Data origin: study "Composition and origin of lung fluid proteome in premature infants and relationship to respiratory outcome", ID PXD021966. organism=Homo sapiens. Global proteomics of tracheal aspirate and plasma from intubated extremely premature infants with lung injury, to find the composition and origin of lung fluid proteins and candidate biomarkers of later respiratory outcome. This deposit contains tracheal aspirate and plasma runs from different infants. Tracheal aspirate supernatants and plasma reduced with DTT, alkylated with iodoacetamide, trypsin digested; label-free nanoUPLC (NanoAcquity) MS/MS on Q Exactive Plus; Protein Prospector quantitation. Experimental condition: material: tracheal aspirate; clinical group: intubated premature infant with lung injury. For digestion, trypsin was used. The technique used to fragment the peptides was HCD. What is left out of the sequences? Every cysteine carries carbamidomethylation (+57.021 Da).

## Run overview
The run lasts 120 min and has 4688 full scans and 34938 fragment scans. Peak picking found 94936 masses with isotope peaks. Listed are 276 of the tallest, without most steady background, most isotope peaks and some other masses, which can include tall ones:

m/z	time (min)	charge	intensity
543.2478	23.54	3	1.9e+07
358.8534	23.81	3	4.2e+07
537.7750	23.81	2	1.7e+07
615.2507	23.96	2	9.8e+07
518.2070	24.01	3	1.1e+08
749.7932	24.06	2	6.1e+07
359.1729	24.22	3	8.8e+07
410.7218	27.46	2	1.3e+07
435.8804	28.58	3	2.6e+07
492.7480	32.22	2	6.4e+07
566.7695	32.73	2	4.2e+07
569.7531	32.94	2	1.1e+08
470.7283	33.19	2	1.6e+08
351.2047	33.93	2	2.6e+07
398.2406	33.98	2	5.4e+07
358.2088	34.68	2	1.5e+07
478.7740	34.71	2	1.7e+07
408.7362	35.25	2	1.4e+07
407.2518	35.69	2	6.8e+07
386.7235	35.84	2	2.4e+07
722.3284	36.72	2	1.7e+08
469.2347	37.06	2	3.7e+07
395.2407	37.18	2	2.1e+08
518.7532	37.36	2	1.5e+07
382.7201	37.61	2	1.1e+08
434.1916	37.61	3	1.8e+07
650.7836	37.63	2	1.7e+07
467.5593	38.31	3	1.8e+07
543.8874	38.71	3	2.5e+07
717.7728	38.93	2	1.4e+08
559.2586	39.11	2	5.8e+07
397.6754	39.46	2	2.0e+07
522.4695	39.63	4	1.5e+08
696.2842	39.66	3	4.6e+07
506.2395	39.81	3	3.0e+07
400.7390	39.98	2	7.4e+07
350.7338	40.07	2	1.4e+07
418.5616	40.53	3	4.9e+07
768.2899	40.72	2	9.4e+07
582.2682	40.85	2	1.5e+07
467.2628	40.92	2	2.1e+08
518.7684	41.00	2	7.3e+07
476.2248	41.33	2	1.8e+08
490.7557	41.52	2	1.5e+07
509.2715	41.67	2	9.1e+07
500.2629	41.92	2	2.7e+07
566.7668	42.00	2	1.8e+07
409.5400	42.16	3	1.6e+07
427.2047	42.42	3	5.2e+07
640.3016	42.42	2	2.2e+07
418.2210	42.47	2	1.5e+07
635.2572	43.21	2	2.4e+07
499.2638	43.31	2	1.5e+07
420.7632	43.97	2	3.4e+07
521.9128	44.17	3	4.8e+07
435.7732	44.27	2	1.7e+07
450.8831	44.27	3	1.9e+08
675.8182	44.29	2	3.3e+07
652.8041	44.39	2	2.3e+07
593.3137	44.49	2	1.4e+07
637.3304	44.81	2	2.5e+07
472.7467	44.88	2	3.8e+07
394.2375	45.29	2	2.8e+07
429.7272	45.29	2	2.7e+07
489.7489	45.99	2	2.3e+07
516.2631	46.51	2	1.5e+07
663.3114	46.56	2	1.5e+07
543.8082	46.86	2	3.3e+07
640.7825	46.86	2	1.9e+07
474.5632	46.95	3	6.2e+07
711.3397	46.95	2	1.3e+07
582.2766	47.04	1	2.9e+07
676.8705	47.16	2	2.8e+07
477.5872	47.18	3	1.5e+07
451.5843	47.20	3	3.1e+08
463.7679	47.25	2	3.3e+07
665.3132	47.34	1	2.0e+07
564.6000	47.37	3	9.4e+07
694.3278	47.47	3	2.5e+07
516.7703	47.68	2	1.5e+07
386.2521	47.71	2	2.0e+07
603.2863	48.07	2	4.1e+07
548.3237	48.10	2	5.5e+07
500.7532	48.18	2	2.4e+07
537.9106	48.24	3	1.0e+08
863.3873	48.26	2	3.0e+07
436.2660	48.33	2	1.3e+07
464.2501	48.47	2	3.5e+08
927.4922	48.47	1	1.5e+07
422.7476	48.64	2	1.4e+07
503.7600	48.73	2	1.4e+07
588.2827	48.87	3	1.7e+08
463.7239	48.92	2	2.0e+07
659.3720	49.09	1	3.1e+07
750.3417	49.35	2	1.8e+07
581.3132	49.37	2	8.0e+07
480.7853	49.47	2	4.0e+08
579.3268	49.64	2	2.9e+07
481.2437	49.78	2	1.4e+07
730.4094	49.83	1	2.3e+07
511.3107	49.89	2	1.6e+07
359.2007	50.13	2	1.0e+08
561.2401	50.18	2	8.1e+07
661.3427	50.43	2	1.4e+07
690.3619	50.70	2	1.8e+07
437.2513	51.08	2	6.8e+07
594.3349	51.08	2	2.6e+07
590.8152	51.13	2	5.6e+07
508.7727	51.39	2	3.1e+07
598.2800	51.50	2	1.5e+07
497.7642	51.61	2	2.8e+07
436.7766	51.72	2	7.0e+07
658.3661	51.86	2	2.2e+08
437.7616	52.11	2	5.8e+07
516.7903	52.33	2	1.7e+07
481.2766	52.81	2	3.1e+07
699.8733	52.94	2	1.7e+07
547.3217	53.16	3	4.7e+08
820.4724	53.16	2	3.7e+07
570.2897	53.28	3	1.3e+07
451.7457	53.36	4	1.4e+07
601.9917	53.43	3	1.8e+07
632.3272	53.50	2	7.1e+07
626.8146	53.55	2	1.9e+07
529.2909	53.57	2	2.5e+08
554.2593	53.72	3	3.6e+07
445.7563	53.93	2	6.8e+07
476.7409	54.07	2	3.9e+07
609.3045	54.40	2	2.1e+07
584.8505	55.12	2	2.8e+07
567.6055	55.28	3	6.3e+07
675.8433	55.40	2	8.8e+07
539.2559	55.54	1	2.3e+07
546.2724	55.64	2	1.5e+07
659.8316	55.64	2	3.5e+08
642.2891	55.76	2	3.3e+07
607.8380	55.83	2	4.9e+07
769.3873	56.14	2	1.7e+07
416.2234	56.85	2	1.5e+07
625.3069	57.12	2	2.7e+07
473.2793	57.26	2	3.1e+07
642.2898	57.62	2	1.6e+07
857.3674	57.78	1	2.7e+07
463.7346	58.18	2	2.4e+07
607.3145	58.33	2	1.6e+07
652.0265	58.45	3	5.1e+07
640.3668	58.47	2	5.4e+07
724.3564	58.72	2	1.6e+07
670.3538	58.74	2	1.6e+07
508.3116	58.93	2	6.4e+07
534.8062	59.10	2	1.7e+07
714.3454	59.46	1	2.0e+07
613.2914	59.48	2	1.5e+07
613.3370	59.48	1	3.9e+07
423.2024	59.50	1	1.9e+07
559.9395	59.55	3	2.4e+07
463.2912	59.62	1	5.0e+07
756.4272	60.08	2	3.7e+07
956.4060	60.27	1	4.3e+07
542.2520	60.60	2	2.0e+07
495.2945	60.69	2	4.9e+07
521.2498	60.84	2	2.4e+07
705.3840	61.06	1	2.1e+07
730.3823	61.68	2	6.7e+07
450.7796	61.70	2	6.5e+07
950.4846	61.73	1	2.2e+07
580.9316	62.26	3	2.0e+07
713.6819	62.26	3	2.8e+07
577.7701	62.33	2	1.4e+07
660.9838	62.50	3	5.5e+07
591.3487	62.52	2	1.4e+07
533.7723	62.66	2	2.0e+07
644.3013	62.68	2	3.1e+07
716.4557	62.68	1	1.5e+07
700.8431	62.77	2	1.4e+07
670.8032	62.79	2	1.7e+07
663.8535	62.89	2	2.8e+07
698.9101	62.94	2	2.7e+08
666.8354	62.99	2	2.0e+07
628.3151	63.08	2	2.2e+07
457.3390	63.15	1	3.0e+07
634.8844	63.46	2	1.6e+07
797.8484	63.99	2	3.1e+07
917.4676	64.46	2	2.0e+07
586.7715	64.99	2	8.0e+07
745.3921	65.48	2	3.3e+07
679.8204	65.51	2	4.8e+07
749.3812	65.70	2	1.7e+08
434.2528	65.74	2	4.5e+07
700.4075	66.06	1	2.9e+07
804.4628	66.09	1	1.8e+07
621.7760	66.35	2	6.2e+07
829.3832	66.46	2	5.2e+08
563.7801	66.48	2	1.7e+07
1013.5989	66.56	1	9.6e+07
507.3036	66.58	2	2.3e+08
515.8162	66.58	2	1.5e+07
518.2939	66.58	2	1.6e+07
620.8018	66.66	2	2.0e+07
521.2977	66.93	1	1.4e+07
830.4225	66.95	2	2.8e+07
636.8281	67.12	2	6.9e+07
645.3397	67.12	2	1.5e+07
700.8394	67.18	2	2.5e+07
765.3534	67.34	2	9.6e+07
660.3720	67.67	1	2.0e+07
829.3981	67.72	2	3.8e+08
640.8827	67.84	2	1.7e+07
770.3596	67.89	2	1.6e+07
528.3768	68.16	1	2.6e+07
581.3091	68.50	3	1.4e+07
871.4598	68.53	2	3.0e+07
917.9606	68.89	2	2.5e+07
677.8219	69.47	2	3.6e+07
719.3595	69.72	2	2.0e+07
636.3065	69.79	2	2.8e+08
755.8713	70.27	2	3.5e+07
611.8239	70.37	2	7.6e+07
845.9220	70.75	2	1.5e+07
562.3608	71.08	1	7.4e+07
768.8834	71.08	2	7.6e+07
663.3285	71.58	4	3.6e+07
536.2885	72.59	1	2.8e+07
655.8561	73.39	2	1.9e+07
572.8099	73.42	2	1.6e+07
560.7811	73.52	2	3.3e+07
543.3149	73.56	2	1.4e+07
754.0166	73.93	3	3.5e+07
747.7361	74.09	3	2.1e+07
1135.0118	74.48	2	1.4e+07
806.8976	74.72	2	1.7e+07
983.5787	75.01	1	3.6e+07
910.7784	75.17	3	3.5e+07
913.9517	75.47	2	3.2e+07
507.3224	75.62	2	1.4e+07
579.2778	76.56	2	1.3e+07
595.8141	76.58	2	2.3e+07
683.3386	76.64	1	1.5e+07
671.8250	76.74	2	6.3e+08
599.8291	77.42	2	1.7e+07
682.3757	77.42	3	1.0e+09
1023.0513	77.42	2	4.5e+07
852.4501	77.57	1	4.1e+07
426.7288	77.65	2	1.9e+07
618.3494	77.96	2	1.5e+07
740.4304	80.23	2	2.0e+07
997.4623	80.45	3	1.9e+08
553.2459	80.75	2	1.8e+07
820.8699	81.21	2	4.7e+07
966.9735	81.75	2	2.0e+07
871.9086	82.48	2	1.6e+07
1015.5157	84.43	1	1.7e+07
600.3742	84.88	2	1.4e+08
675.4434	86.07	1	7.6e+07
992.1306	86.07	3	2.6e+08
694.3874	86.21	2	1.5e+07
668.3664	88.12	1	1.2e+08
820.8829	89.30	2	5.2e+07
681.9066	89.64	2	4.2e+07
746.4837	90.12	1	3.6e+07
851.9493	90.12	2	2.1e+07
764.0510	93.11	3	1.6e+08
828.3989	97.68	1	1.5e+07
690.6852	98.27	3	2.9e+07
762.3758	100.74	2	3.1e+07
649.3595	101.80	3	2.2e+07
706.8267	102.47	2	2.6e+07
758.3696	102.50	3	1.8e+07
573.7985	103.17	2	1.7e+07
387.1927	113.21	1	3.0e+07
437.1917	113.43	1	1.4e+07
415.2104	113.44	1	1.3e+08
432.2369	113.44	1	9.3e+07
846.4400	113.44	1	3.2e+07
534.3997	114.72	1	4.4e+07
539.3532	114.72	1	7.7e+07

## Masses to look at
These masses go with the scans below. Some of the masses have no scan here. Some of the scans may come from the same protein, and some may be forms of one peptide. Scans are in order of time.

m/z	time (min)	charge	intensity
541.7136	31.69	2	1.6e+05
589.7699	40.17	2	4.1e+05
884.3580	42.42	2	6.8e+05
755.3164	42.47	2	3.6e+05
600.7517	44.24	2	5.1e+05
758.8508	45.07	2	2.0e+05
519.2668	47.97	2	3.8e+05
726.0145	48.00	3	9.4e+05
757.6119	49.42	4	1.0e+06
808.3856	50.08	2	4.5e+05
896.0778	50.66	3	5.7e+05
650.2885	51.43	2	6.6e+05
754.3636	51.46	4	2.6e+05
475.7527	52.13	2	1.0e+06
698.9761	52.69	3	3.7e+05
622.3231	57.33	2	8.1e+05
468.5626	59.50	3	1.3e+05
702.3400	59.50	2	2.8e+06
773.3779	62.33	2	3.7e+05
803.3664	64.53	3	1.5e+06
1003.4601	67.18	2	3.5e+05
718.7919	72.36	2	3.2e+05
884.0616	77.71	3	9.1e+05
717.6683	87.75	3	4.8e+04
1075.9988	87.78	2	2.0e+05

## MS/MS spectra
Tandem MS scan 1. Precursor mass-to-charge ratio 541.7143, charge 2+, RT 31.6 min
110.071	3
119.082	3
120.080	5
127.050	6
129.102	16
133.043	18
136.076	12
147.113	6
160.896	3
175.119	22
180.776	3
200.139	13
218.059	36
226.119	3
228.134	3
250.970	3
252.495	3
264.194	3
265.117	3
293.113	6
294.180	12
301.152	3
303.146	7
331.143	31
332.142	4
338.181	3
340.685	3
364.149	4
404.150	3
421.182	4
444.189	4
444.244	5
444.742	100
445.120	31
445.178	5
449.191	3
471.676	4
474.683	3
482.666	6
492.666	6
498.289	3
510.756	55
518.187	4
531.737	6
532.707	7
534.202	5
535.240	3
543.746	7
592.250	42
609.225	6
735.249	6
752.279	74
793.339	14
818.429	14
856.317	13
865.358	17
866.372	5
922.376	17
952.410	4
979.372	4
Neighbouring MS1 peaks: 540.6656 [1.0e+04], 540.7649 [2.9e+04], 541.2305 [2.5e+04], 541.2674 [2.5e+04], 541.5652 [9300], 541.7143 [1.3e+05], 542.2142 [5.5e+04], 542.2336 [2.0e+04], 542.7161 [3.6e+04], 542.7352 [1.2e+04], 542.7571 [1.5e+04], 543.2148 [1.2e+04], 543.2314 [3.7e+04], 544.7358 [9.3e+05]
Peak identities: {"y1": 175.119, "y3": 421.182, "y5": 592.250, "y6": 752.279, "y7": 865.358, "y8": 922.376, "b2": 218.059, "b3": 331.143, "y6-NH3": 735.249, "a1": 133.043, "a3": 303.146, "prec-H2O++": 532.707}
Matches:
  CGLCGNMDR (prob. 0.99)
From: IgGFc-binding protein (FCGBP, Q9Y6R7)

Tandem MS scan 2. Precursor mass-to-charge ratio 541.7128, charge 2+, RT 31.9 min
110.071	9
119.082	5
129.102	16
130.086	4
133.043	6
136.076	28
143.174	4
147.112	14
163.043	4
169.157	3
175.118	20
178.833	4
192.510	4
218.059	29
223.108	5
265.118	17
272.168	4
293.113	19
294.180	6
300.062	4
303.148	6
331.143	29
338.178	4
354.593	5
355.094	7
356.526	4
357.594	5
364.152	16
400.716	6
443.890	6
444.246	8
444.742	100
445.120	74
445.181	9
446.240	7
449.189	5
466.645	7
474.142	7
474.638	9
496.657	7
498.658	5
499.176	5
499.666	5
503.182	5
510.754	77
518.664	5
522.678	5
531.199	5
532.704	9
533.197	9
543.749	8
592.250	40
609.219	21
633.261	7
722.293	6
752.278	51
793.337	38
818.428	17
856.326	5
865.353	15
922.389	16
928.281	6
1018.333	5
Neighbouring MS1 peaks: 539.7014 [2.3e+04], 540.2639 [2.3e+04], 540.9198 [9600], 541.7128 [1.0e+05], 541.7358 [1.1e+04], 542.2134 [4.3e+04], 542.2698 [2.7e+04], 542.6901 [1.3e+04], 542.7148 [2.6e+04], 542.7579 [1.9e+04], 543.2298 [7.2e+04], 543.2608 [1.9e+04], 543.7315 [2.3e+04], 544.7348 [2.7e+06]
Same precursor as scan 1 and at about the same time. Shared peaks include scan 1's b2, b3, y1, y5, y6, y7 and y8.
Peak identities: {"y1": 175.118, "y5": 592.250, "y6": 752.278, "y7": 865.353, "y8": 922.389, "b2": 218.059, "b3": 331.143, "a1": 133.043, "a3": 303.148, "prec-H2O++": 532.704, "prec-NH3++": 533.197}
Matches:
  CGLCGNMDR (prob. 0.99)
From: IgGFc-binding protein (FCGBP, Q9Y6R7)

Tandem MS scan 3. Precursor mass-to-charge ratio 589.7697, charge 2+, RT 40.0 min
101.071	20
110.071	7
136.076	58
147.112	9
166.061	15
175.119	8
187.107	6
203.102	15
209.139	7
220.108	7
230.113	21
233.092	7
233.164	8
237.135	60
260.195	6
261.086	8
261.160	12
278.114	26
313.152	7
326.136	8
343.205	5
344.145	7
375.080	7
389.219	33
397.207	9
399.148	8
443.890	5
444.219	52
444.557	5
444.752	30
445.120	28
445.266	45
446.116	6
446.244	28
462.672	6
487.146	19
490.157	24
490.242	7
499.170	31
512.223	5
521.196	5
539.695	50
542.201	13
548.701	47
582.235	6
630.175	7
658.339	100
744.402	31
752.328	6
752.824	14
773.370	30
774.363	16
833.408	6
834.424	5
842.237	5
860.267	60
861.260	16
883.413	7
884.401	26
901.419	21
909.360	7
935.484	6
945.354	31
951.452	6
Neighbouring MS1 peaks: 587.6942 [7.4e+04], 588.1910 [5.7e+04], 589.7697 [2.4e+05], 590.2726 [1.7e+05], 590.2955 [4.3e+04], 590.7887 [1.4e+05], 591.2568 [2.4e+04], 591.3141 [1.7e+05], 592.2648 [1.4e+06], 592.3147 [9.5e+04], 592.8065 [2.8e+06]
Peak identities: {"y1": 147.112, "y2": 260.195, "y4": 490.242, "y6": 658.339, "y7": 773.370, "y8": 901.419, "b2": 278.114, "b4": 521.196, "y8-H2O": 883.413, "y8-NH3": 884.401, "b2-NH3": 261.086, "internal DDL": 344.145, "internal DPAD": 399.148, "imm(Q)": 101.071, "imm(Y)": 136.076}
Matches:
  YNQDPADDLK (prob. 0.99)
From: IgGFc-binding protein (FCGBP, Q9Y6R7)

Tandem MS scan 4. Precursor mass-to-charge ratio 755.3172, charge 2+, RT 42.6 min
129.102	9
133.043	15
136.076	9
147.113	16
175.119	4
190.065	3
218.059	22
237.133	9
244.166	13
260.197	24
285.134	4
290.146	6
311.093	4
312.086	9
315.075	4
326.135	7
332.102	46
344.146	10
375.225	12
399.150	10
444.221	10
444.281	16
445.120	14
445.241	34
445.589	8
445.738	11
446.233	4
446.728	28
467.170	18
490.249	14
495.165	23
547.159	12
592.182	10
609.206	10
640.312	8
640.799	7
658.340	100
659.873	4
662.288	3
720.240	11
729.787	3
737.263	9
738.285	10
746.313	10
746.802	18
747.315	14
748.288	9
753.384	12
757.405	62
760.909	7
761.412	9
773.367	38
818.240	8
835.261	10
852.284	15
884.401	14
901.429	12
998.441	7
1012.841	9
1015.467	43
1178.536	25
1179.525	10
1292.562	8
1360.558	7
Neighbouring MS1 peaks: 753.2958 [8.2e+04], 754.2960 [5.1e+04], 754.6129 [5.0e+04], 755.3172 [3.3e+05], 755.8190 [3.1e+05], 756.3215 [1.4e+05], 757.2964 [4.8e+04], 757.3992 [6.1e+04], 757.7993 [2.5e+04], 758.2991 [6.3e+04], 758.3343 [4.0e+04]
Compared with scan 3, the neutral mass is about 331.10 Da heavier. The peaks in common include that scan's y1, y2, y4, y6, y7 and y8. Moved by the same mass: scan 3's b2 to 609.206 (b5 here), b4 to 852.284 (b7 here).
Peak identities: {"y1": 147.113, "y2": 260.197, "y3": 375.225, "y4": 490.249, "y6": 658.340, "y7": 773.367, "y8": 901.429, "y9": 1015.467, "y10": 1178.536, "y11": 1292.562, "b2": 218.059, "b3": 332.102, "b4": 495.165, "b5": 609.206, "b6": 737.263, "b7": 852.284, "y1-H2O": 129.102, "y8-NH3": 884.401, "y9-NH3": 998.441, "b3-NH3": 315.075, "b5-NH3": 592.182, "b6-NH3": 720.240, "b7-NH3": 835.261, "a1": 133.043, "a2": 190.065, "a4": 467.170, "prec-H2O++": 746.313, "prec-NH3++": 746.802, "internal DDL": 344.146, "internal DPAD": 399.150, "imm(Y)": 136.076}
Matches:
  CGNYNQDPADDLK (prob. 0.99)
From: IgGFc-binding protein (FCGBP, Q9Y6R7)

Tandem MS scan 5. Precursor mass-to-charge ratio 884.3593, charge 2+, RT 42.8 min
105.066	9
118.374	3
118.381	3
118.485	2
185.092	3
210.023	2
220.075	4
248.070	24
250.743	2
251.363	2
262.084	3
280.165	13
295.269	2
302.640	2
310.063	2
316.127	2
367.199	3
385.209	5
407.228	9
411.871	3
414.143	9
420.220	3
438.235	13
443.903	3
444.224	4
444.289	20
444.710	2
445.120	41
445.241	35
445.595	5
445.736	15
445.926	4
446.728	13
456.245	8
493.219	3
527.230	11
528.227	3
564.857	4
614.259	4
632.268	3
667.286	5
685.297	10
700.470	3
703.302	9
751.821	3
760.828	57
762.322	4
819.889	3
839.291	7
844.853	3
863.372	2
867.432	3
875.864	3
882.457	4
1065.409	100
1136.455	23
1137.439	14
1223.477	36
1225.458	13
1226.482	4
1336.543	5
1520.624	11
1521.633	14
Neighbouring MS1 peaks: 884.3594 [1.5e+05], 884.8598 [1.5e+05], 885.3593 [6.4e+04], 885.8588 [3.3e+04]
Peak identities: {"y4": 493.219, "y9": 1065.409, "y10": 1136.455, "y11": 1223.477, "y12": 1336.543, "y14": 1520.624, "y14++": 760.828, "b2": 248.070, "b6": 632.268, "b7": 703.302, "y14-H2O++": 751.821, "b4-H2O": 414.143, "b5-H2O": 527.230, "b6-H2O": 614.259, "b7-H2O": 685.297, "a2": 220.075, "internal PS": 185.092, "internal PSLS": 385.209, "internal PSLSA": 456.245, "y14 isotope": 1521.633}
Matches:
  SCPSLSAPEGCESACR (prob. 0.90)
From: IgGFc-binding protein (FCGBP, Q9Y6R7)

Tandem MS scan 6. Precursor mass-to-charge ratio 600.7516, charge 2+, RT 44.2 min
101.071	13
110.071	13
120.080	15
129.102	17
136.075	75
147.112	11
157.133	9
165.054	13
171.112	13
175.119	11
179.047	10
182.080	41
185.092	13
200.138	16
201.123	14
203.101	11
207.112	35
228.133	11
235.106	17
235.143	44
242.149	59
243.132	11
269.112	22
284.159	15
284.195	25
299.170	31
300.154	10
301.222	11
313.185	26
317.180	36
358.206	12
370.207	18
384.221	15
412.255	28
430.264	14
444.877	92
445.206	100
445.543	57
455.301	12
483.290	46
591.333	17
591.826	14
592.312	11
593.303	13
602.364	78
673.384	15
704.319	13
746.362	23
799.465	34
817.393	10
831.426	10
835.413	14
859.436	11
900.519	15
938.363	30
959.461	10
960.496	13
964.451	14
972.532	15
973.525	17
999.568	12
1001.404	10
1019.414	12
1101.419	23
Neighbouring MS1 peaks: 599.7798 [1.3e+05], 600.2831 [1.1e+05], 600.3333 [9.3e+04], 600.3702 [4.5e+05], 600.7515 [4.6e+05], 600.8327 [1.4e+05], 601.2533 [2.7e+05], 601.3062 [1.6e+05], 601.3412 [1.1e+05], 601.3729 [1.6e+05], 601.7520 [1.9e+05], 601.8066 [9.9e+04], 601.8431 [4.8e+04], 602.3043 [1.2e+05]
Peak identities: {"y1": 182.080, "y2": 269.112, "y8": 938.363, "y9": 1101.419, "b9": 1019.414, "b9-H2O": 1001.404, "a2": 235.143, "imm(H)": 110.071, "imm(Y)": 136.075}
Matches:
  VYDLHGSCSY (prob. 0.65)
From: IgGFc-binding protein (FCGBP, Q9Y6R7), if the peptide is right

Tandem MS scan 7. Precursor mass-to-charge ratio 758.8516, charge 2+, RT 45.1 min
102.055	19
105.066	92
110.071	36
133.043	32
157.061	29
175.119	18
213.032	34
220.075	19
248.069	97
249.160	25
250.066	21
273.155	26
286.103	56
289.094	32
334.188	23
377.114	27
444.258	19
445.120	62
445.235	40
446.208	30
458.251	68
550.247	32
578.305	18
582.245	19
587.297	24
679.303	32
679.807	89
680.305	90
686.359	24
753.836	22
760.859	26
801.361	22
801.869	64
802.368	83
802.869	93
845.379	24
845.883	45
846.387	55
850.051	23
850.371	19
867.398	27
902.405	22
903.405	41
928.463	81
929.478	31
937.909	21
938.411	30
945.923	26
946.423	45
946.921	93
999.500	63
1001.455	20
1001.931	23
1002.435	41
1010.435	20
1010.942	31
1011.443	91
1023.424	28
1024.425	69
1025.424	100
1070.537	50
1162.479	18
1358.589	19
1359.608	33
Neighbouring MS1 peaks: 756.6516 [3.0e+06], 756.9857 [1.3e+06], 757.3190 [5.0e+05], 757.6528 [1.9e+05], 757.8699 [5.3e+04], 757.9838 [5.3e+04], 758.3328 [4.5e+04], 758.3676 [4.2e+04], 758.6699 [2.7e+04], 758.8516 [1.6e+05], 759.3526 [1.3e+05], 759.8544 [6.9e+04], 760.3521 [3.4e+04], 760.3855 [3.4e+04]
Peak identities: {"y1": 175.119, "y3": 458.251, "y4": 587.297, "y5": 686.359, "y8": 928.463, "y9": 999.500, "y10": 1070.537, "imm(E)": 102.055, "imm(C(cam))": 133.043}
Matches:
  SACQAAGGQVEPWR (prob. 0.99)
From: IgGFc-binding protein (FCGBP, Q9Y6R7)

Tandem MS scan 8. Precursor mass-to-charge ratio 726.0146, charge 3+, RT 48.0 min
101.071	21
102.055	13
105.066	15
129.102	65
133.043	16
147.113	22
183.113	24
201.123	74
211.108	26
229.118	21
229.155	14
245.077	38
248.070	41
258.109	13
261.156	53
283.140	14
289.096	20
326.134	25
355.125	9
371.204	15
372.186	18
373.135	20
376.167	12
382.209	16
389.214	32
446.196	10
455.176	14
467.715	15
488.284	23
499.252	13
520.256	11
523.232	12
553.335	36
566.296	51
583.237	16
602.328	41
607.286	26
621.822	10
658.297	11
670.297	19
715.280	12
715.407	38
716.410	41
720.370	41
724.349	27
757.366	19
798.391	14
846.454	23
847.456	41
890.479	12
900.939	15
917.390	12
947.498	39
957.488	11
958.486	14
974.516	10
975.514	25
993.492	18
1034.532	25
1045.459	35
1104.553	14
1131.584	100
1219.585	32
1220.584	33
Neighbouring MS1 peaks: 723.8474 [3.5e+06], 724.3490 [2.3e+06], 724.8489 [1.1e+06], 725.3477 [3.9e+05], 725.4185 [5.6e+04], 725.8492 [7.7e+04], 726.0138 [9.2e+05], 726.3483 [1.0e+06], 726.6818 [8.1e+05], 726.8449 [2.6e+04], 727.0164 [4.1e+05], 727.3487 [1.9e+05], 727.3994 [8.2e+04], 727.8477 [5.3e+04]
Peak identities: {"y1": 147.113, "y2": 261.156, "y4": 520.256, "y5": 607.286, "y6": 720.370, "y8": 890.479, "y9": 947.498, "y10": 1034.532, "y11": 1131.584, "y11++": 566.296, "y17++": 900.939, "b2": 248.070, "b3": 376.167, "b6": 658.297, "b7": 757.366, "b8": 917.390, "b9": 1045.459, "b9++": 523.232, "y1-H2O": 129.102, "internal PGQ": 283.140, "internal PGQV": 382.209, "internal PGQVCQ": 670.297, "imm(Q)": 101.071, "imm(C(cam))": 133.043}
Matches:
  SCKPGQVCQPSGGILSCVNK (prob. 0.99)
From: IgGFc-binding protein (FCGBP, Q9Y6R7)

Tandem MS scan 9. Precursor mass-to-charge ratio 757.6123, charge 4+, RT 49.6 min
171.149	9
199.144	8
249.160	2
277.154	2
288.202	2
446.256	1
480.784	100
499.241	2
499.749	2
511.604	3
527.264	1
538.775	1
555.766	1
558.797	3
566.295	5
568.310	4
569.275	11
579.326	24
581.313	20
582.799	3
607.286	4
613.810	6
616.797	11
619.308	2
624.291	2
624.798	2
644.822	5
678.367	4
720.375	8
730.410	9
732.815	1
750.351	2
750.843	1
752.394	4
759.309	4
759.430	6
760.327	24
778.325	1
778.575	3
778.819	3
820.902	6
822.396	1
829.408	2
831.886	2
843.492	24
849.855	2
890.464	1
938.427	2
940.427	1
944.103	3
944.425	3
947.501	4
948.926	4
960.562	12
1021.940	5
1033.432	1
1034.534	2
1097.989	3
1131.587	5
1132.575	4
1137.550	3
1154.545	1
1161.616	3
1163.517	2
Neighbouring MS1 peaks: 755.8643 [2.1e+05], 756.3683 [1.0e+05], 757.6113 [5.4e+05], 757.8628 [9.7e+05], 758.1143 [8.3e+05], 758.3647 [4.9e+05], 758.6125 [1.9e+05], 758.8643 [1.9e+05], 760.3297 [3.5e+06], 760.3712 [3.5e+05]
Against scan 8, the neutral mass is about 851.40 Da heavier. Shared peaks include that scan's y5, y6, y8, y9, y10, y11 and y11++. Shifted by that mass, divided by the ion's charge: scan 8's b9++ to 948.926 (b16++ here).
Peak identities: {"y5": 607.286, "y6": 720.375, "y8": 890.464, "y9": 947.501, "y10": 1034.534, "y11": 1131.587, "y11++": 566.295, "b2": 199.144, "b16++": 948.926, "b20++": 1097.989, "b21++": 1154.545, "b5-NH3": 569.275, "b16-NH3++": 940.427, "a2": 171.149}
Matches:
  VVVCQEHSCKPGQVCQPSGGILSCVNK (prob. 0.90)
From: IgGFc-binding protein (FCGBP, Q9Y6R7)

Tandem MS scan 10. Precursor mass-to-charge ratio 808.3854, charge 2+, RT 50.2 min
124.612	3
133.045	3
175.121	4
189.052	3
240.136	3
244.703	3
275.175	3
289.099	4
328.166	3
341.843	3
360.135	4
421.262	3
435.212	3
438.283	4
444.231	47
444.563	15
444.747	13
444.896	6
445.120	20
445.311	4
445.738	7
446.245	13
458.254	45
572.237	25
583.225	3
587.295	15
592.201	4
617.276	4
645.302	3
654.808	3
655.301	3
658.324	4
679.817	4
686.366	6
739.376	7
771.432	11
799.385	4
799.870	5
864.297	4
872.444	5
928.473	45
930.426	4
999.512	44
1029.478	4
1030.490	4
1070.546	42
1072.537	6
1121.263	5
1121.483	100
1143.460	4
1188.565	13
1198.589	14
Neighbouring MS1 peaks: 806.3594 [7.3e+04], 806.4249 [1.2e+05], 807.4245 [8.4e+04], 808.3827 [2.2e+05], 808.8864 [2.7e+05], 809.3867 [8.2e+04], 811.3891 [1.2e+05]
Against scan 7, this peptide measures about 99.07 Da heavier. Recurring here: scan 7's y1, y3, y4, y5, y8, y9 and y10.
Peak identities: {"y1": 175.121, "y3": 458.254, "y4": 587.295, "y5": 686.366, "y8": 928.473, "y9": 999.512, "y10": 1070.546, "y11": 1198.589, "y12++": 679.817, "b6": 617.276, "b10": 930.426, "b11": 1029.478, "b3-H2O": 240.136, "prec-H2O++": 799.385, "prec-NH3++": 799.870, "internal QAAG": 328.166, "internal ACQ": 360.135, "imm(C(cam))": 133.045, "b11 isotope": 1030.490}
Matches:
  VSACQAAGGQVEPWR (prob. 0.99)
From: IgGFc-binding protein (FCGBP, Q9Y6R7)

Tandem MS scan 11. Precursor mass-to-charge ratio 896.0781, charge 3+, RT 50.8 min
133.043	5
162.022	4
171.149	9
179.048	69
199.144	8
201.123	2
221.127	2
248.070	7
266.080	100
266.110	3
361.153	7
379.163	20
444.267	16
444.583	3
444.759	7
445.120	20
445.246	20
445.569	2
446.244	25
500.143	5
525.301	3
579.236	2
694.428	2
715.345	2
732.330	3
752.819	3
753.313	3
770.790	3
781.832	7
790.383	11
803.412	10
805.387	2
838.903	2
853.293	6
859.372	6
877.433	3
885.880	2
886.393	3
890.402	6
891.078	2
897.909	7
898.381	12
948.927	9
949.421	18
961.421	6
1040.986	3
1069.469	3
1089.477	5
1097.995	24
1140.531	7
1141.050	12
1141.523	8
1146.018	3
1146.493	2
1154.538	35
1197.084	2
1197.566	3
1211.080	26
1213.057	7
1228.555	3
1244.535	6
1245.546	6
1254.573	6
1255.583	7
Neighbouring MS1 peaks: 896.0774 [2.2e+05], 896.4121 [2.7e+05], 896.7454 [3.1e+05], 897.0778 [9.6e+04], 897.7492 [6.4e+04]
Relative to scan 9, the neutral mass is about 341.21 Da lighter. Recurring here: that scan's b2, b16++, b20++ and b21++. Moved by the same mass: scan 9's y5 to 266.080 (y2 here), y6 to 379.163 (y3 here), y11 to 790.383 (y8 here).
Peak identities: {"y1": 179.048, "y2": 266.080, "y3": 379.163, "y8": 790.383, "y22++": 1244.535, "b2": 199.144, "b6": 715.345, "b16++": 948.927, "b18++": 1040.986, "b19++": 1069.469, "b20++": 1097.995, "b21++": 1154.538, "b22++": 1211.080, "b23++": 1254.573, "y2-H2O": 248.070, "y3-H2O": 361.153, "b20-NH3++": 1089.477, "b21-NH3++": 1146.018, "a2": 171.149, "prec-NH3+++": 890.402, "internal LS": 201.123, "internal PSGGIL": 525.301, "imm(C(cam))": 133.043, "b16++ isotope": 949.421}
Matches:
  VVVCQEHSCKPGQVCQPSGGILSC (prob. 0.90)
From: IgGFc-binding protein (FCGBP, Q9Y6R7)

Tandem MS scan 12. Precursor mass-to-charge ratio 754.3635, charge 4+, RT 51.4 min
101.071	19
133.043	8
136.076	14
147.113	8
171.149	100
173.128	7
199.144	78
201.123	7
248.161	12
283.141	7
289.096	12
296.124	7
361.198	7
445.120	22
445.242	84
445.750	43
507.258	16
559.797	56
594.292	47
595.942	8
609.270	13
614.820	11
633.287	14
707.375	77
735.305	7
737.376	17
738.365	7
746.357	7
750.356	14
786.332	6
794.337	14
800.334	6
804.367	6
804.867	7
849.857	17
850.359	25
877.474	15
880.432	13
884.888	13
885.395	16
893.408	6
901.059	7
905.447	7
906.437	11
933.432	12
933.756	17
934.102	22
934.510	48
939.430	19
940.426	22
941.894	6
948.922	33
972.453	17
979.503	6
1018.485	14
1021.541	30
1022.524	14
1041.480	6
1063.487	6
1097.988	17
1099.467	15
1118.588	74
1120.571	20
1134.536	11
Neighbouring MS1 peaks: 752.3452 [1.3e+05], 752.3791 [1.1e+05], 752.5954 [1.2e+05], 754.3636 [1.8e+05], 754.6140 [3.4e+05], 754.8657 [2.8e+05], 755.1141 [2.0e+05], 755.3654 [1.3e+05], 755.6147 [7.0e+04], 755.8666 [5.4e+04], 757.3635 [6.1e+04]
Compared with scan 11, the neutral mass is about 328.21 Da heavier. Recurring here: that scan's b2, b16++ and b20++. Moved by the same mass: scan 11's y1 to 507.258 (y4 here), y2 to 594.292 (y5 here), y3 to 707.375 (y6 here), y8 to 1118.588 (y11 here).
Peak identities: {"y1": 147.113, "y2": 248.161, "y4": 507.258, "y5": 594.292, "y6": 707.375, "y8": 877.474, "y9": 934.510, "y10": 1021.541, "y11": 1118.588, "y11++": 559.797, "y26+++": 972.453, "b2": 199.144, "b8": 939.430, "b9": 1099.467, "b16++": 948.922, "b20++": 1097.988, "y12-H2O++": 614.820, "b16-NH3++": 940.426, "a2": 171.149, "internal LS-CO": 173.128, "internal LS": 201.123, "internal PGQ": 283.141, "internal CQ": 289.096, "imm(Q)": 101.071, "imm(C(cam))": 133.043}
Matches:
  VVVCQEHSCKPGQVCQPSGGILSCVTK (prob. 0.99)
From: IgGFc-binding protein (FCGBP, Q9Y6R7)

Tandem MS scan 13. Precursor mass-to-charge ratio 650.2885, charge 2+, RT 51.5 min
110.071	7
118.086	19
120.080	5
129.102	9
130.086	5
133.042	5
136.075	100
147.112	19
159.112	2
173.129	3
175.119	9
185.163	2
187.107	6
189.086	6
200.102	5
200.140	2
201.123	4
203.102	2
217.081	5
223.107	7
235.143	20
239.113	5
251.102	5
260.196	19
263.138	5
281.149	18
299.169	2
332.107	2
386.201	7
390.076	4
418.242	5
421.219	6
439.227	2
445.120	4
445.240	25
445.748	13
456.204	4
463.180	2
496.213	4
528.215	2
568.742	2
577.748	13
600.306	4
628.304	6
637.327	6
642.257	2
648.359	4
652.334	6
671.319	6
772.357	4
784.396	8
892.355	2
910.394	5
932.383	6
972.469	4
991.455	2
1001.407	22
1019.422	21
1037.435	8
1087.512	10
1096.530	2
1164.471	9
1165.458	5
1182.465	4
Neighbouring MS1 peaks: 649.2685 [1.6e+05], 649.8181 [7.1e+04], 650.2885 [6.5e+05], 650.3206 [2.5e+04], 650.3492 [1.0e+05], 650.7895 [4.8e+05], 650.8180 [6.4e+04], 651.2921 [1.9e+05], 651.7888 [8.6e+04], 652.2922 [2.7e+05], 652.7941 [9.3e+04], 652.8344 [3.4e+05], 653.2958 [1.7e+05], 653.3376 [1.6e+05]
Peak identities: {"y1": 118.086, "y2": 281.149, "y4": 528.215, "y9": 1037.435, "b2": 263.138, "b5": 628.304, "b7": 772.357, "b8": 932.383, "b9": 1019.422, "b10": 1182.465, "b9-H2O": 1001.407, "b10-H2O": 1164.471, "a2": 235.143, "internal SY-CO": 223.107, "internal SY": 251.102, "imm(H)": 110.071, "imm(C(cam))": 133.042, "imm(Y)": 136.075}
Matches:
  VYDLHGSCSYV (prob. 0.99)
From: IgGFc-binding protein (FCGBP, Q9Y6R7)

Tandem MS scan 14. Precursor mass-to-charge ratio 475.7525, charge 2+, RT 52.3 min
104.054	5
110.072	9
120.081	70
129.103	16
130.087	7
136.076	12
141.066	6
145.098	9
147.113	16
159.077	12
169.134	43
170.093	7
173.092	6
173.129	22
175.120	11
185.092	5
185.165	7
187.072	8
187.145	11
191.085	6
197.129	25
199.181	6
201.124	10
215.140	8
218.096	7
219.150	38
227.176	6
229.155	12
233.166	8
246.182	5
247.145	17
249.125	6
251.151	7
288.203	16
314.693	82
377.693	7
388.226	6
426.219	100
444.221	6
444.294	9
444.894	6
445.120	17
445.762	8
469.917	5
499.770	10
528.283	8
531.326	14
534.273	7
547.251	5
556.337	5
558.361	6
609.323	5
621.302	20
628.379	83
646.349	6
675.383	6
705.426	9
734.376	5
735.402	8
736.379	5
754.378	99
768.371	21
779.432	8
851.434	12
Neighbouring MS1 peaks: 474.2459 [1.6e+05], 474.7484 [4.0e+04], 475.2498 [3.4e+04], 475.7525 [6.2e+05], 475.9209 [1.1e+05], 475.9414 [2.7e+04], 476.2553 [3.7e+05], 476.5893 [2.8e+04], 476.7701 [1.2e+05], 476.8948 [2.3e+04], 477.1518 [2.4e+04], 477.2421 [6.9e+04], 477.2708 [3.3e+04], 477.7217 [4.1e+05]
Peak identities: {"y1": 147.113, "y4": 528.283, "y6": 754.378, "y6++": 377.693, "y7": 851.434, "y7++": 426.219, "b2": 197.129, "y1-H2O": 129.103, "y1-NH3": 130.087, "a2": 169.134, "imm(F)": 120.081}
Matches:
  VPPESFFK (prob. 0.95)
From: IgGFc-binding protein (FCGBP, Q9Y6R7)

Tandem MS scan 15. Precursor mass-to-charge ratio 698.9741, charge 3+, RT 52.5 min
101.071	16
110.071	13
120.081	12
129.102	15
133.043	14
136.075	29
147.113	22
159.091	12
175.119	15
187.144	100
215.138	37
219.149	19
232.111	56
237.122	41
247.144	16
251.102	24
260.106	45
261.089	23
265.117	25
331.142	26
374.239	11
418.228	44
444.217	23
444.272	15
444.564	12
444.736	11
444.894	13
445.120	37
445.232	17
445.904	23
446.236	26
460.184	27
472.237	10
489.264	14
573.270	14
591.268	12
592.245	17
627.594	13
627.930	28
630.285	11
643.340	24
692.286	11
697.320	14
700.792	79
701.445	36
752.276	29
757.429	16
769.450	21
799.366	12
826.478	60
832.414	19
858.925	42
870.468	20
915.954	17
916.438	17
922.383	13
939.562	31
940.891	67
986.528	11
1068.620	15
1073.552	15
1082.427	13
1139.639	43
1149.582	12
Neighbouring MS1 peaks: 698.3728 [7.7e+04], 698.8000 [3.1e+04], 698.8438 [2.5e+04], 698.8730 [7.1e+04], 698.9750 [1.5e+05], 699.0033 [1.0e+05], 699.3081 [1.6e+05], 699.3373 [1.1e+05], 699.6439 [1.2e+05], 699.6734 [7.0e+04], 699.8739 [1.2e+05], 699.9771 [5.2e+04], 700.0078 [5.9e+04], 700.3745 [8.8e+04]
Relative to scan 1, this peptide measures about 1012.49 Da heavier. Recurring here: scan 1's y1, y5, y6 and y8.
Peak identities: {"y1": 175.119, "y5": 592.245, "y6": 752.276, "y8": 922.383, "y9": 1082.427, "y17++": 940.891, "y17+++": 627.594, "b2": 215.138, "a2": 187.144, "internal AVC": 331.142, "imm(H)": 110.071, "imm(C(cam))": 133.043, "imm(Y)": 136.075, "y17+++ isotope": 627.930}
Matches:
  TLPSSYHGAVCGLCGNMDR (prob. 0.75)
From: IgGFc-binding protein (FCGBP, Q9Y6R7), if the peptide is right

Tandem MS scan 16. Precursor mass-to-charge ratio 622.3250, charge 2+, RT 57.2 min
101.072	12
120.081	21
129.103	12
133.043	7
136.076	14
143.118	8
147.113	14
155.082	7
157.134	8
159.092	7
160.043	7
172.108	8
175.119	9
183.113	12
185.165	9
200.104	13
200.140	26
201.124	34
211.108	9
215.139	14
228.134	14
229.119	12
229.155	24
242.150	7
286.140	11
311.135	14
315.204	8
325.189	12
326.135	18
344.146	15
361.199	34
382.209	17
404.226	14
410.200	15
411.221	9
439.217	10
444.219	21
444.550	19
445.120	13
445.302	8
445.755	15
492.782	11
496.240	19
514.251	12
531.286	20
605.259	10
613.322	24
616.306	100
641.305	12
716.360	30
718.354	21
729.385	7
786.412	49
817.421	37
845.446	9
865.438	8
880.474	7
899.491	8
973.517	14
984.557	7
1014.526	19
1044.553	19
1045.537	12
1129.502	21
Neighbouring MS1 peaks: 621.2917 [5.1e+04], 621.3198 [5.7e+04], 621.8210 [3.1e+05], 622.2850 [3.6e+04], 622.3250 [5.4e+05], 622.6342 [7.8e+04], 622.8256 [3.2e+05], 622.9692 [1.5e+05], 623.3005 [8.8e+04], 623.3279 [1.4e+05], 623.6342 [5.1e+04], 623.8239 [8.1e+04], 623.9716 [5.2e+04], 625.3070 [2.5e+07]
Peak identities: {"y1": 175.119, "y2": 361.199, "y5": 718.354, "y6": 817.421, "y8": 973.517, "y9": 1044.553, "b2": 200.104, "b4-NH3": 311.135, "b5-NH3": 410.200, "b9-H2O": 865.438, "a1": 101.072, "a2": 172.108, "prec-H2O++": 613.322, "internal AGV": 228.134, "imm(W)": 159.092}
Matches:
  QAAGVVIEDWR (prob. 0.98)
From: IgGFc-binding protein (FCGBP, Q9Y6R7)

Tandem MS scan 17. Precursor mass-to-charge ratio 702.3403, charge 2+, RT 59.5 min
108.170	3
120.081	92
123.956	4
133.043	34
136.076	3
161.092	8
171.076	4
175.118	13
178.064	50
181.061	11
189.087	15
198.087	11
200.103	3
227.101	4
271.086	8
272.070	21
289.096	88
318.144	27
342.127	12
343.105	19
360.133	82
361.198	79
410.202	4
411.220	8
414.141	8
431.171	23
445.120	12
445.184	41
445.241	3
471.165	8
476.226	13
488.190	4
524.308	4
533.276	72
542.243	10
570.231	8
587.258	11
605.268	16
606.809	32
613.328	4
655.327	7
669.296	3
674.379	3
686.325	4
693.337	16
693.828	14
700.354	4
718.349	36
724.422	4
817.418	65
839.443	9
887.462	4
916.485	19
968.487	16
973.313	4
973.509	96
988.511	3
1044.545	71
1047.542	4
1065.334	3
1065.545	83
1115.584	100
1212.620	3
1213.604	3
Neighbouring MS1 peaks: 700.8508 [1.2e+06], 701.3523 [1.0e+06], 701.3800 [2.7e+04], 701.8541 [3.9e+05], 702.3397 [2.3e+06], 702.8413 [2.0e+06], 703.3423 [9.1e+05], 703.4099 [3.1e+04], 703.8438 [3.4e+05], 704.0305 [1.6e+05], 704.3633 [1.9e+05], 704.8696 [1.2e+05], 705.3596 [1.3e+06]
Against scan 16, this peptide measures about 160.03 Da heavier. Recurring here: that scan's y1, y2, y5, y6, y8 and y9. Moved by the same mass: scan 16's b2 to 360.133 (b3 here).
Peak identities: {"y1": 175.118, "y2": 361.198, "y3": 476.226, "y4": 605.268, "y5": 718.349, "y6": 817.418, "y7": 916.485, "y8": 973.509, "y9": 1044.545, "y10": 1115.584, "b2": 289.096, "b3": 360.133, "b4": 431.171, "b5": 488.190, "b6": 587.258, "b7": 686.325, "b2-H2O": 271.086, "b2-NH3": 272.070, "b3-H2O": 342.127, "b3-NH3": 343.105, "b4-NH3": 414.141, "b5-NH3": 471.165, "b6-NH3": 570.231, "b7-NH3": 669.296, "a1": 133.043, "prec-H2O++": 693.337, "prec-NH3++": 693.828, "internal QA": 200.103}
Matches:
  CQAAGVVIEDWR (prob. 0.99)
From: IgGFc-binding protein (FCGBP, Q9Y6R7)

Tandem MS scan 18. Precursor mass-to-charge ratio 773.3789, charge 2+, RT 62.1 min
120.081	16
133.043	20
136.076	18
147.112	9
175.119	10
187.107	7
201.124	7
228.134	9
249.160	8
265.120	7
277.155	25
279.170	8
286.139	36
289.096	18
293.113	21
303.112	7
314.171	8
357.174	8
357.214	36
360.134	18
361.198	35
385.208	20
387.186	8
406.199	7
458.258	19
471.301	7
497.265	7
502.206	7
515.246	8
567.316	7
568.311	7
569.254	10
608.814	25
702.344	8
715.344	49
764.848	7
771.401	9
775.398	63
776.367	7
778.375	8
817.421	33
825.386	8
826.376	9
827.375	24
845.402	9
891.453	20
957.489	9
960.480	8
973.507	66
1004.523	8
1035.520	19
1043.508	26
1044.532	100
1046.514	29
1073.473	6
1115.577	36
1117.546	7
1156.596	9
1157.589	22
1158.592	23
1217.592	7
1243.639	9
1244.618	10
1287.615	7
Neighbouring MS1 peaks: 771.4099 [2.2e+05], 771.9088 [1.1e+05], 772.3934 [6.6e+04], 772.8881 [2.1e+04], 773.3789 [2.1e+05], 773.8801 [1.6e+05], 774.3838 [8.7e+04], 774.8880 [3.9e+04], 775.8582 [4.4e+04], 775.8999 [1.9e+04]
Compared with scan 17, the neutral mass is about 142.08 Da heavier. Recurring here: scan 17's y1, y2, y6, y8 and y10. Moved by the same mass: that scan's b3 to 502.206 (b5 here).
Peak identities: {"y1": 175.119, "y2": 361.198, "y6": 817.421, "y8": 973.507, "y10": 1115.577, "y11": 1243.639, "y12++": 702.344, "b3": 303.112, "b5": 502.206, "internal AGV": 228.134, "internal ACQ": 360.134, "imm(C(cam))": 133.043}
Matches:
  AACQAAGVVIEDWR (prob. 0.99)
From: IgGFc-binding protein (FCGBP, Q9Y6R7)

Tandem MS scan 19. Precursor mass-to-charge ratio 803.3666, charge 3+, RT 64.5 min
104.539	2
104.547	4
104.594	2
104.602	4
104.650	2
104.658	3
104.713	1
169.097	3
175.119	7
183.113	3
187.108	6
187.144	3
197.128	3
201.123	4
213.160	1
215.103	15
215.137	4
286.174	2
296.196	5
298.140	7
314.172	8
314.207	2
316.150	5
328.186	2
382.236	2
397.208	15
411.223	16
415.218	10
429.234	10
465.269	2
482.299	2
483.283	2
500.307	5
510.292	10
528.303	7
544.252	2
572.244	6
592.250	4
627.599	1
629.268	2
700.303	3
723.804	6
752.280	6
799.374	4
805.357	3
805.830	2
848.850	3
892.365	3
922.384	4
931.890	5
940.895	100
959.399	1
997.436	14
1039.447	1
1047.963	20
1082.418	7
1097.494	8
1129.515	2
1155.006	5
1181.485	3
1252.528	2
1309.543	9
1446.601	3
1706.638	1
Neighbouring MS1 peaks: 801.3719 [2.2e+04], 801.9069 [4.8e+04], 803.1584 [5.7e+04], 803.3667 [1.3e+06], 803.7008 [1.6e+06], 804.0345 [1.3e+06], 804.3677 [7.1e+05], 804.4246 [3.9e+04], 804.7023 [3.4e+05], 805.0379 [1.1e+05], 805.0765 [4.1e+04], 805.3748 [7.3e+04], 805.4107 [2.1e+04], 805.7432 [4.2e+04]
Relative to scan 1, the neutral mass is about 1325.66 Da heavier. The peaks in common include scan 1's y1, y5, y6 and y8.
Peak identities: {"y1": 175.119, "y5": 592.250, "y6": 752.280, "y8": 922.384, "y9": 1082.418, "y10": 1181.485, "y11": 1252.528, "y12": 1309.543, "y13": 1446.601, "y13++": 723.804, "y15++": 848.850, "y16++": 892.365, "y17++": 940.895, "y18++": 997.436, "y19++": 1047.963, "y20++": 1097.494, "y21++": 1155.006, "b2": 215.103, "b3": 314.172, "b4": 415.218, "b5": 528.303, "y17-H2O++": 931.890, "y19-NH3++": 1039.447, "b4-H2O": 397.208, "b5-H2O": 510.292, "a2": 187.108, "a3": 286.174, "a5": 500.307, "internal VT-H2O": 183.113, "internal TL-CO": 187.144, "internal TL-H2O": 197.128, "internal VT": 201.123, "internal TL": 215.137, "internal VTL-H2O": 296.196, "internal DVT-H2O": 298.140, "internal VTL": 314.207, "internal DVT": 316.150, "internal DVTL": 429.234, "internal PSSYH": 572.244, "internal PSSYHG": 629.268}
Matches:
  VDVTLPSSYHGAVCGLCGNMDR (prob. 0.99)
From: IgGFc-binding protein (FCGBP, Q9Y6R7)

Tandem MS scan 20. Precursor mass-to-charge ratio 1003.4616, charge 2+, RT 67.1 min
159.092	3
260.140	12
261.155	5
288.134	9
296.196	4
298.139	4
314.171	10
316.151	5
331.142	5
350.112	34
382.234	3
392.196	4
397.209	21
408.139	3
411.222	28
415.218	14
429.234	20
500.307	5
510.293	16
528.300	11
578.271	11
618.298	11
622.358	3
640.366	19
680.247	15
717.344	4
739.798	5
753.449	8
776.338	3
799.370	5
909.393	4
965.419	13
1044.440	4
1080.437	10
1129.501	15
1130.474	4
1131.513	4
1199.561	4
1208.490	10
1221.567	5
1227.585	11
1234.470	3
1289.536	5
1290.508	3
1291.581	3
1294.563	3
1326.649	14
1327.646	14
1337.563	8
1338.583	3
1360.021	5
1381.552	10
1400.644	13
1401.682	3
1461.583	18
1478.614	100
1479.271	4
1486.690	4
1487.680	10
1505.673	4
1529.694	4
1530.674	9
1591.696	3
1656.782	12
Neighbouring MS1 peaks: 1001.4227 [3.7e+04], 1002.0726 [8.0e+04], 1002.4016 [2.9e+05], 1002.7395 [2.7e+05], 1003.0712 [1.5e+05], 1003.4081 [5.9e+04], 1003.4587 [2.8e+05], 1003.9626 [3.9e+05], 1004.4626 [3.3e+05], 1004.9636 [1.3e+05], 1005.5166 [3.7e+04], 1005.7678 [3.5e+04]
Against scan 19, the neutral mass is about 402.17 Da lighter. Recurring here: that scan's b3, b4 and b5. Shifted by that mass, divided by the ion's charge: scan 19's y6 to 350.112 (y3 here), y9 to 680.247 (y6 here), y13 to 1044.440 (y10 here), y17++ to 739.798 (y14++ here).
Peak identities: {"y3": 350.112, "y6": 680.247, "y10": 1044.440, "y13": 1381.552, "y14": 1478.614, "y14++": 739.798, "y15": 1591.696, "b3": 314.171, "b4": 415.218, "b5": 528.300, "b12": 1227.585, "b13": 1326.649, "b14": 1486.690, "b16": 1656.782, "y14-NH3": 1461.583, "b4-H2O": 397.209, "b5-H2O": 510.293, "a5": 500.307, "internal DVT-H2O": 298.139, "internal DVT": 316.151, "internal AVC": 331.142, "internal DVTL": 429.234, "b13 isotope": 1327.646}
Matches:
  VDVTLPSSYHGAVCGLCGN (prob. 0.99)
From: IgGFc-binding protein (FCGBP, Q9Y6R7)

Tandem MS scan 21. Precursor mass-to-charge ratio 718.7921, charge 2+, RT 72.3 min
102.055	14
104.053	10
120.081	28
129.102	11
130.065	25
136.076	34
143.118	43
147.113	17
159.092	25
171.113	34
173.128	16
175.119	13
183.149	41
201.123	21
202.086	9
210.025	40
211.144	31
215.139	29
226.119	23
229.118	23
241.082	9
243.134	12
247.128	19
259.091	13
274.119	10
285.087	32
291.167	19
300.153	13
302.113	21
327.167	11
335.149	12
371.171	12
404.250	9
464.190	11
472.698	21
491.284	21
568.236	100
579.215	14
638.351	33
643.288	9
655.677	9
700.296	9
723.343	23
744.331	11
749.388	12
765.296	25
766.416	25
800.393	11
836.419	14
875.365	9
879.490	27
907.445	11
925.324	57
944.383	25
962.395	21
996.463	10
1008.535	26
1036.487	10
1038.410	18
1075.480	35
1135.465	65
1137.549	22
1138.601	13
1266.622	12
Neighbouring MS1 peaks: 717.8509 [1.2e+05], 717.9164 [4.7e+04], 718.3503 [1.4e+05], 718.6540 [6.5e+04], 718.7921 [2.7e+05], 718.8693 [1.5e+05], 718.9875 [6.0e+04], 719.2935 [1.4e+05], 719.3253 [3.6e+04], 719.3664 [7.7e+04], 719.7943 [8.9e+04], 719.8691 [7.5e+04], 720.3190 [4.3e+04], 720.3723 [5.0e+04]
Peak identities: {"y1": 175.119, "y2": 335.149, "y3": 464.190, "y4": 579.215, "y5": 765.296, "y6": 925.324, "y7": 1038.410, "y8": 1135.465, "y8++": 568.236, "b2": 302.113, "a2": 274.119, "a3": 371.171, "imm(E)": 102.055, "imm(W)": 159.092}
Matches:
  WDPLCWDECR (prob. 0.99)
From: IgGFc-binding protein (FCGBP, Q9Y6R7)

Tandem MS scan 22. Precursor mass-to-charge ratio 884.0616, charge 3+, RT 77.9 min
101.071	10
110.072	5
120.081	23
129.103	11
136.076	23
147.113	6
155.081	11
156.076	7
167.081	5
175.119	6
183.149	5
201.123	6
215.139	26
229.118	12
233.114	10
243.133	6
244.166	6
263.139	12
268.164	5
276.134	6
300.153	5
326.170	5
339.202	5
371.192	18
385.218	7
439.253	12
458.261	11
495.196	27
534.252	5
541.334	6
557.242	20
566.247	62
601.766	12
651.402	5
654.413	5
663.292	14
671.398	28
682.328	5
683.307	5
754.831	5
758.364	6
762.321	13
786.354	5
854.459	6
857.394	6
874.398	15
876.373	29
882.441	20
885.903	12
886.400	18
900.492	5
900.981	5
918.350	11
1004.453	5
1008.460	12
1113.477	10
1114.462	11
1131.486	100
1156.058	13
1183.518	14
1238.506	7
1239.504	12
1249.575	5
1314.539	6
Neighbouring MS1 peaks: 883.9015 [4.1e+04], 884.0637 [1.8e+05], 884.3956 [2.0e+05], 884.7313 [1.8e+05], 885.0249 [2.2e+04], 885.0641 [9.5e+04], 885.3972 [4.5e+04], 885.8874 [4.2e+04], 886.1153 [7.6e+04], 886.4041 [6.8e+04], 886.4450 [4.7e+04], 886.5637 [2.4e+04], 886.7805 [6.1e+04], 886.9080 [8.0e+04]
Peak identities: {"y1": 156.076, "y6": 762.321, "y8": 876.373, "y11": 1131.486, "y11++": 566.247, "y12++": 601.766, "b2": 243.133, "b3": 371.192, "b4": 534.252, "b5": 663.292, "b8": 874.398, "b11": 1238.506, "y11-H2O": 1113.477, "y11-H2O++": 557.242, "a2": 215.139, "internal GP": 155.081, "internal GPL": 268.164, "internal GPLA": 339.202, "imm(Q)": 101.071, "imm(H)": 110.072, "imm(F)": 120.081, "imm(Y)": 136.076}
Matches:
  LEQYEGPGFCGPLAPGTGGPFTTCH (prob. 0.90)
From: IgGFc-binding protein (FCGBP, Q9Y6R7)

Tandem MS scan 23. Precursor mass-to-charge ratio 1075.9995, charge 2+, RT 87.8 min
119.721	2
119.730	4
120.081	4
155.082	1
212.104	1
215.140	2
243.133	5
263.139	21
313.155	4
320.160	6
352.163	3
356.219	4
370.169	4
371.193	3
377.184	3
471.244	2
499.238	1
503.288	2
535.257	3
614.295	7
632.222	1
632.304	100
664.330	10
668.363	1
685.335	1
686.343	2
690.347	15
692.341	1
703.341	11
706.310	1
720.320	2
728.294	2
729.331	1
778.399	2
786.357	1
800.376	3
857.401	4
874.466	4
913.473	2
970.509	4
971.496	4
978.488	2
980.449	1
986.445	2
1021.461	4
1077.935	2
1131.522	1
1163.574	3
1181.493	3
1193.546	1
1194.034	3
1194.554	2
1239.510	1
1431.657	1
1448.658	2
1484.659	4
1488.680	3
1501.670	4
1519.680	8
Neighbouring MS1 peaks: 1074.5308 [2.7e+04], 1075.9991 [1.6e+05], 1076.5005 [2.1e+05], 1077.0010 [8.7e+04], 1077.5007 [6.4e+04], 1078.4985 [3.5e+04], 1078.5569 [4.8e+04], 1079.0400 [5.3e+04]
Compared with scan 22, this peptide measures about 499.18 Da lighter. Shared peaks include that scan's b2 and b3. Shifted by that mass: that scan's y6 to 263.139 (y2 here), y11 to 632.304 (y7 here).
Peak identities: {"y2": 263.139, "y3": 320.160, "y4": 377.184, "y6": 535.257, "y7": 632.304, "y8": 703.341, "y10": 913.473, "y11": 970.509, "y15": 1431.657, "y16": 1488.680, "b2": 243.133, "b3": 371.193, "b6": 720.320, "b9": 1021.461, "b10": 1181.493, "b13": 1448.658, "b14": 1519.680, "y7-H2O": 614.295, "y8-H2O": 685.335, "b14-H2O": 1501.670, "a2": 215.140, "internal GP": 155.082, "internal GPG": 212.104, "internal PGTGG": 370.169, "imm(F)": 120.081}
Matches:
  LEQYEGPGFCGPLAPGTGGPF (prob. 0.99)
From: IgGFc-binding protein (FCGBP, Q9Y6R7)

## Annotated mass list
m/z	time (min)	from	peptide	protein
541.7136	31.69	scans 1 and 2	CGLCGNMDR	FCGBP
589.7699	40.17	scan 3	YNQDPADDLK	FCGBP
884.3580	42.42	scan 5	SCPSLSAPEGCESACR	FCGBP
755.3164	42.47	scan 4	CGNYNQDPADDLK	FCGBP
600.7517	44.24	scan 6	VYDLHGSCSY (uncertain)	FCGBP, if the peptide is right
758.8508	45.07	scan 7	SACQAAGGQVEPWR	FCGBP
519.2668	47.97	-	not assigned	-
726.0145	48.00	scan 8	SCKPGQVCQPSGGILSCVNK	FCGBP
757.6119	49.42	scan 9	VVVCQEHSCKPGQVCQPSGGILSCVNK	FCGBP
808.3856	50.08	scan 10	VSACQAAGGQVEPWR	FCGBP
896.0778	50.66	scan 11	VVVCQEHSCKPGQVCQPSGGILSC	FCGBP
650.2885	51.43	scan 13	VYDLHGSCSYV	FCGBP
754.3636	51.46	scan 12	VVVCQEHSCKPGQVCQPSGGILSCVTK	FCGBP
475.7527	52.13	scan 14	VPPESFFK	FCGBP
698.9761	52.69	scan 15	TLPSSYHGAVCGLCGNMDR (uncertain)	FCGBP, if the peptide is right
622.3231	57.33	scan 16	QAAGVVIEDWR	FCGBP
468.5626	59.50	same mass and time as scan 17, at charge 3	CQAAGVVIEDWR	FCGBP
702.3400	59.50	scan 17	CQAAGVVIEDWR	FCGBP
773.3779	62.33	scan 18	AACQAAGVVIEDWR	FCGBP
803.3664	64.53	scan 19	VDVTLPSSYHGAVCGLCGNMDR	FCGBP
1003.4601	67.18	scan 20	VDVTLPSSYHGAVCGLCGN	FCGBP
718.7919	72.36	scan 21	WDPLCWDECR	FCGBP
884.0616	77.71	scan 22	LEQYEGPGFCGPLAPGTGGPFTTCH	FCGBP
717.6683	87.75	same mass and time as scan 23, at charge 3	LEQYEGPGFCGPLAPGTGGPF	FCGBP
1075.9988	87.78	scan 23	LEQYEGPGFCGPLAPGTGGPF	FCGBP

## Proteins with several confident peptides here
- Scans 1, 2, 3, 4, 5, 7, 8, 9, 10, 11, 12, 13, 14, 16, 17, 18, 19, 20, 21, 22 and 23: 20 peptides of IgGFc-binding protein (FCGBP, Q9Y6R7). These scans cover residues 1799-1820, 1849-1858, 1869-1893, 1896-1903, 1928-1941, 2211-2223, 2353-2368, 2710-2724, 2817-2843, 4018-4044 and 4871-4881 of its 5405 residues. Scans 6 and 15 may belong here too.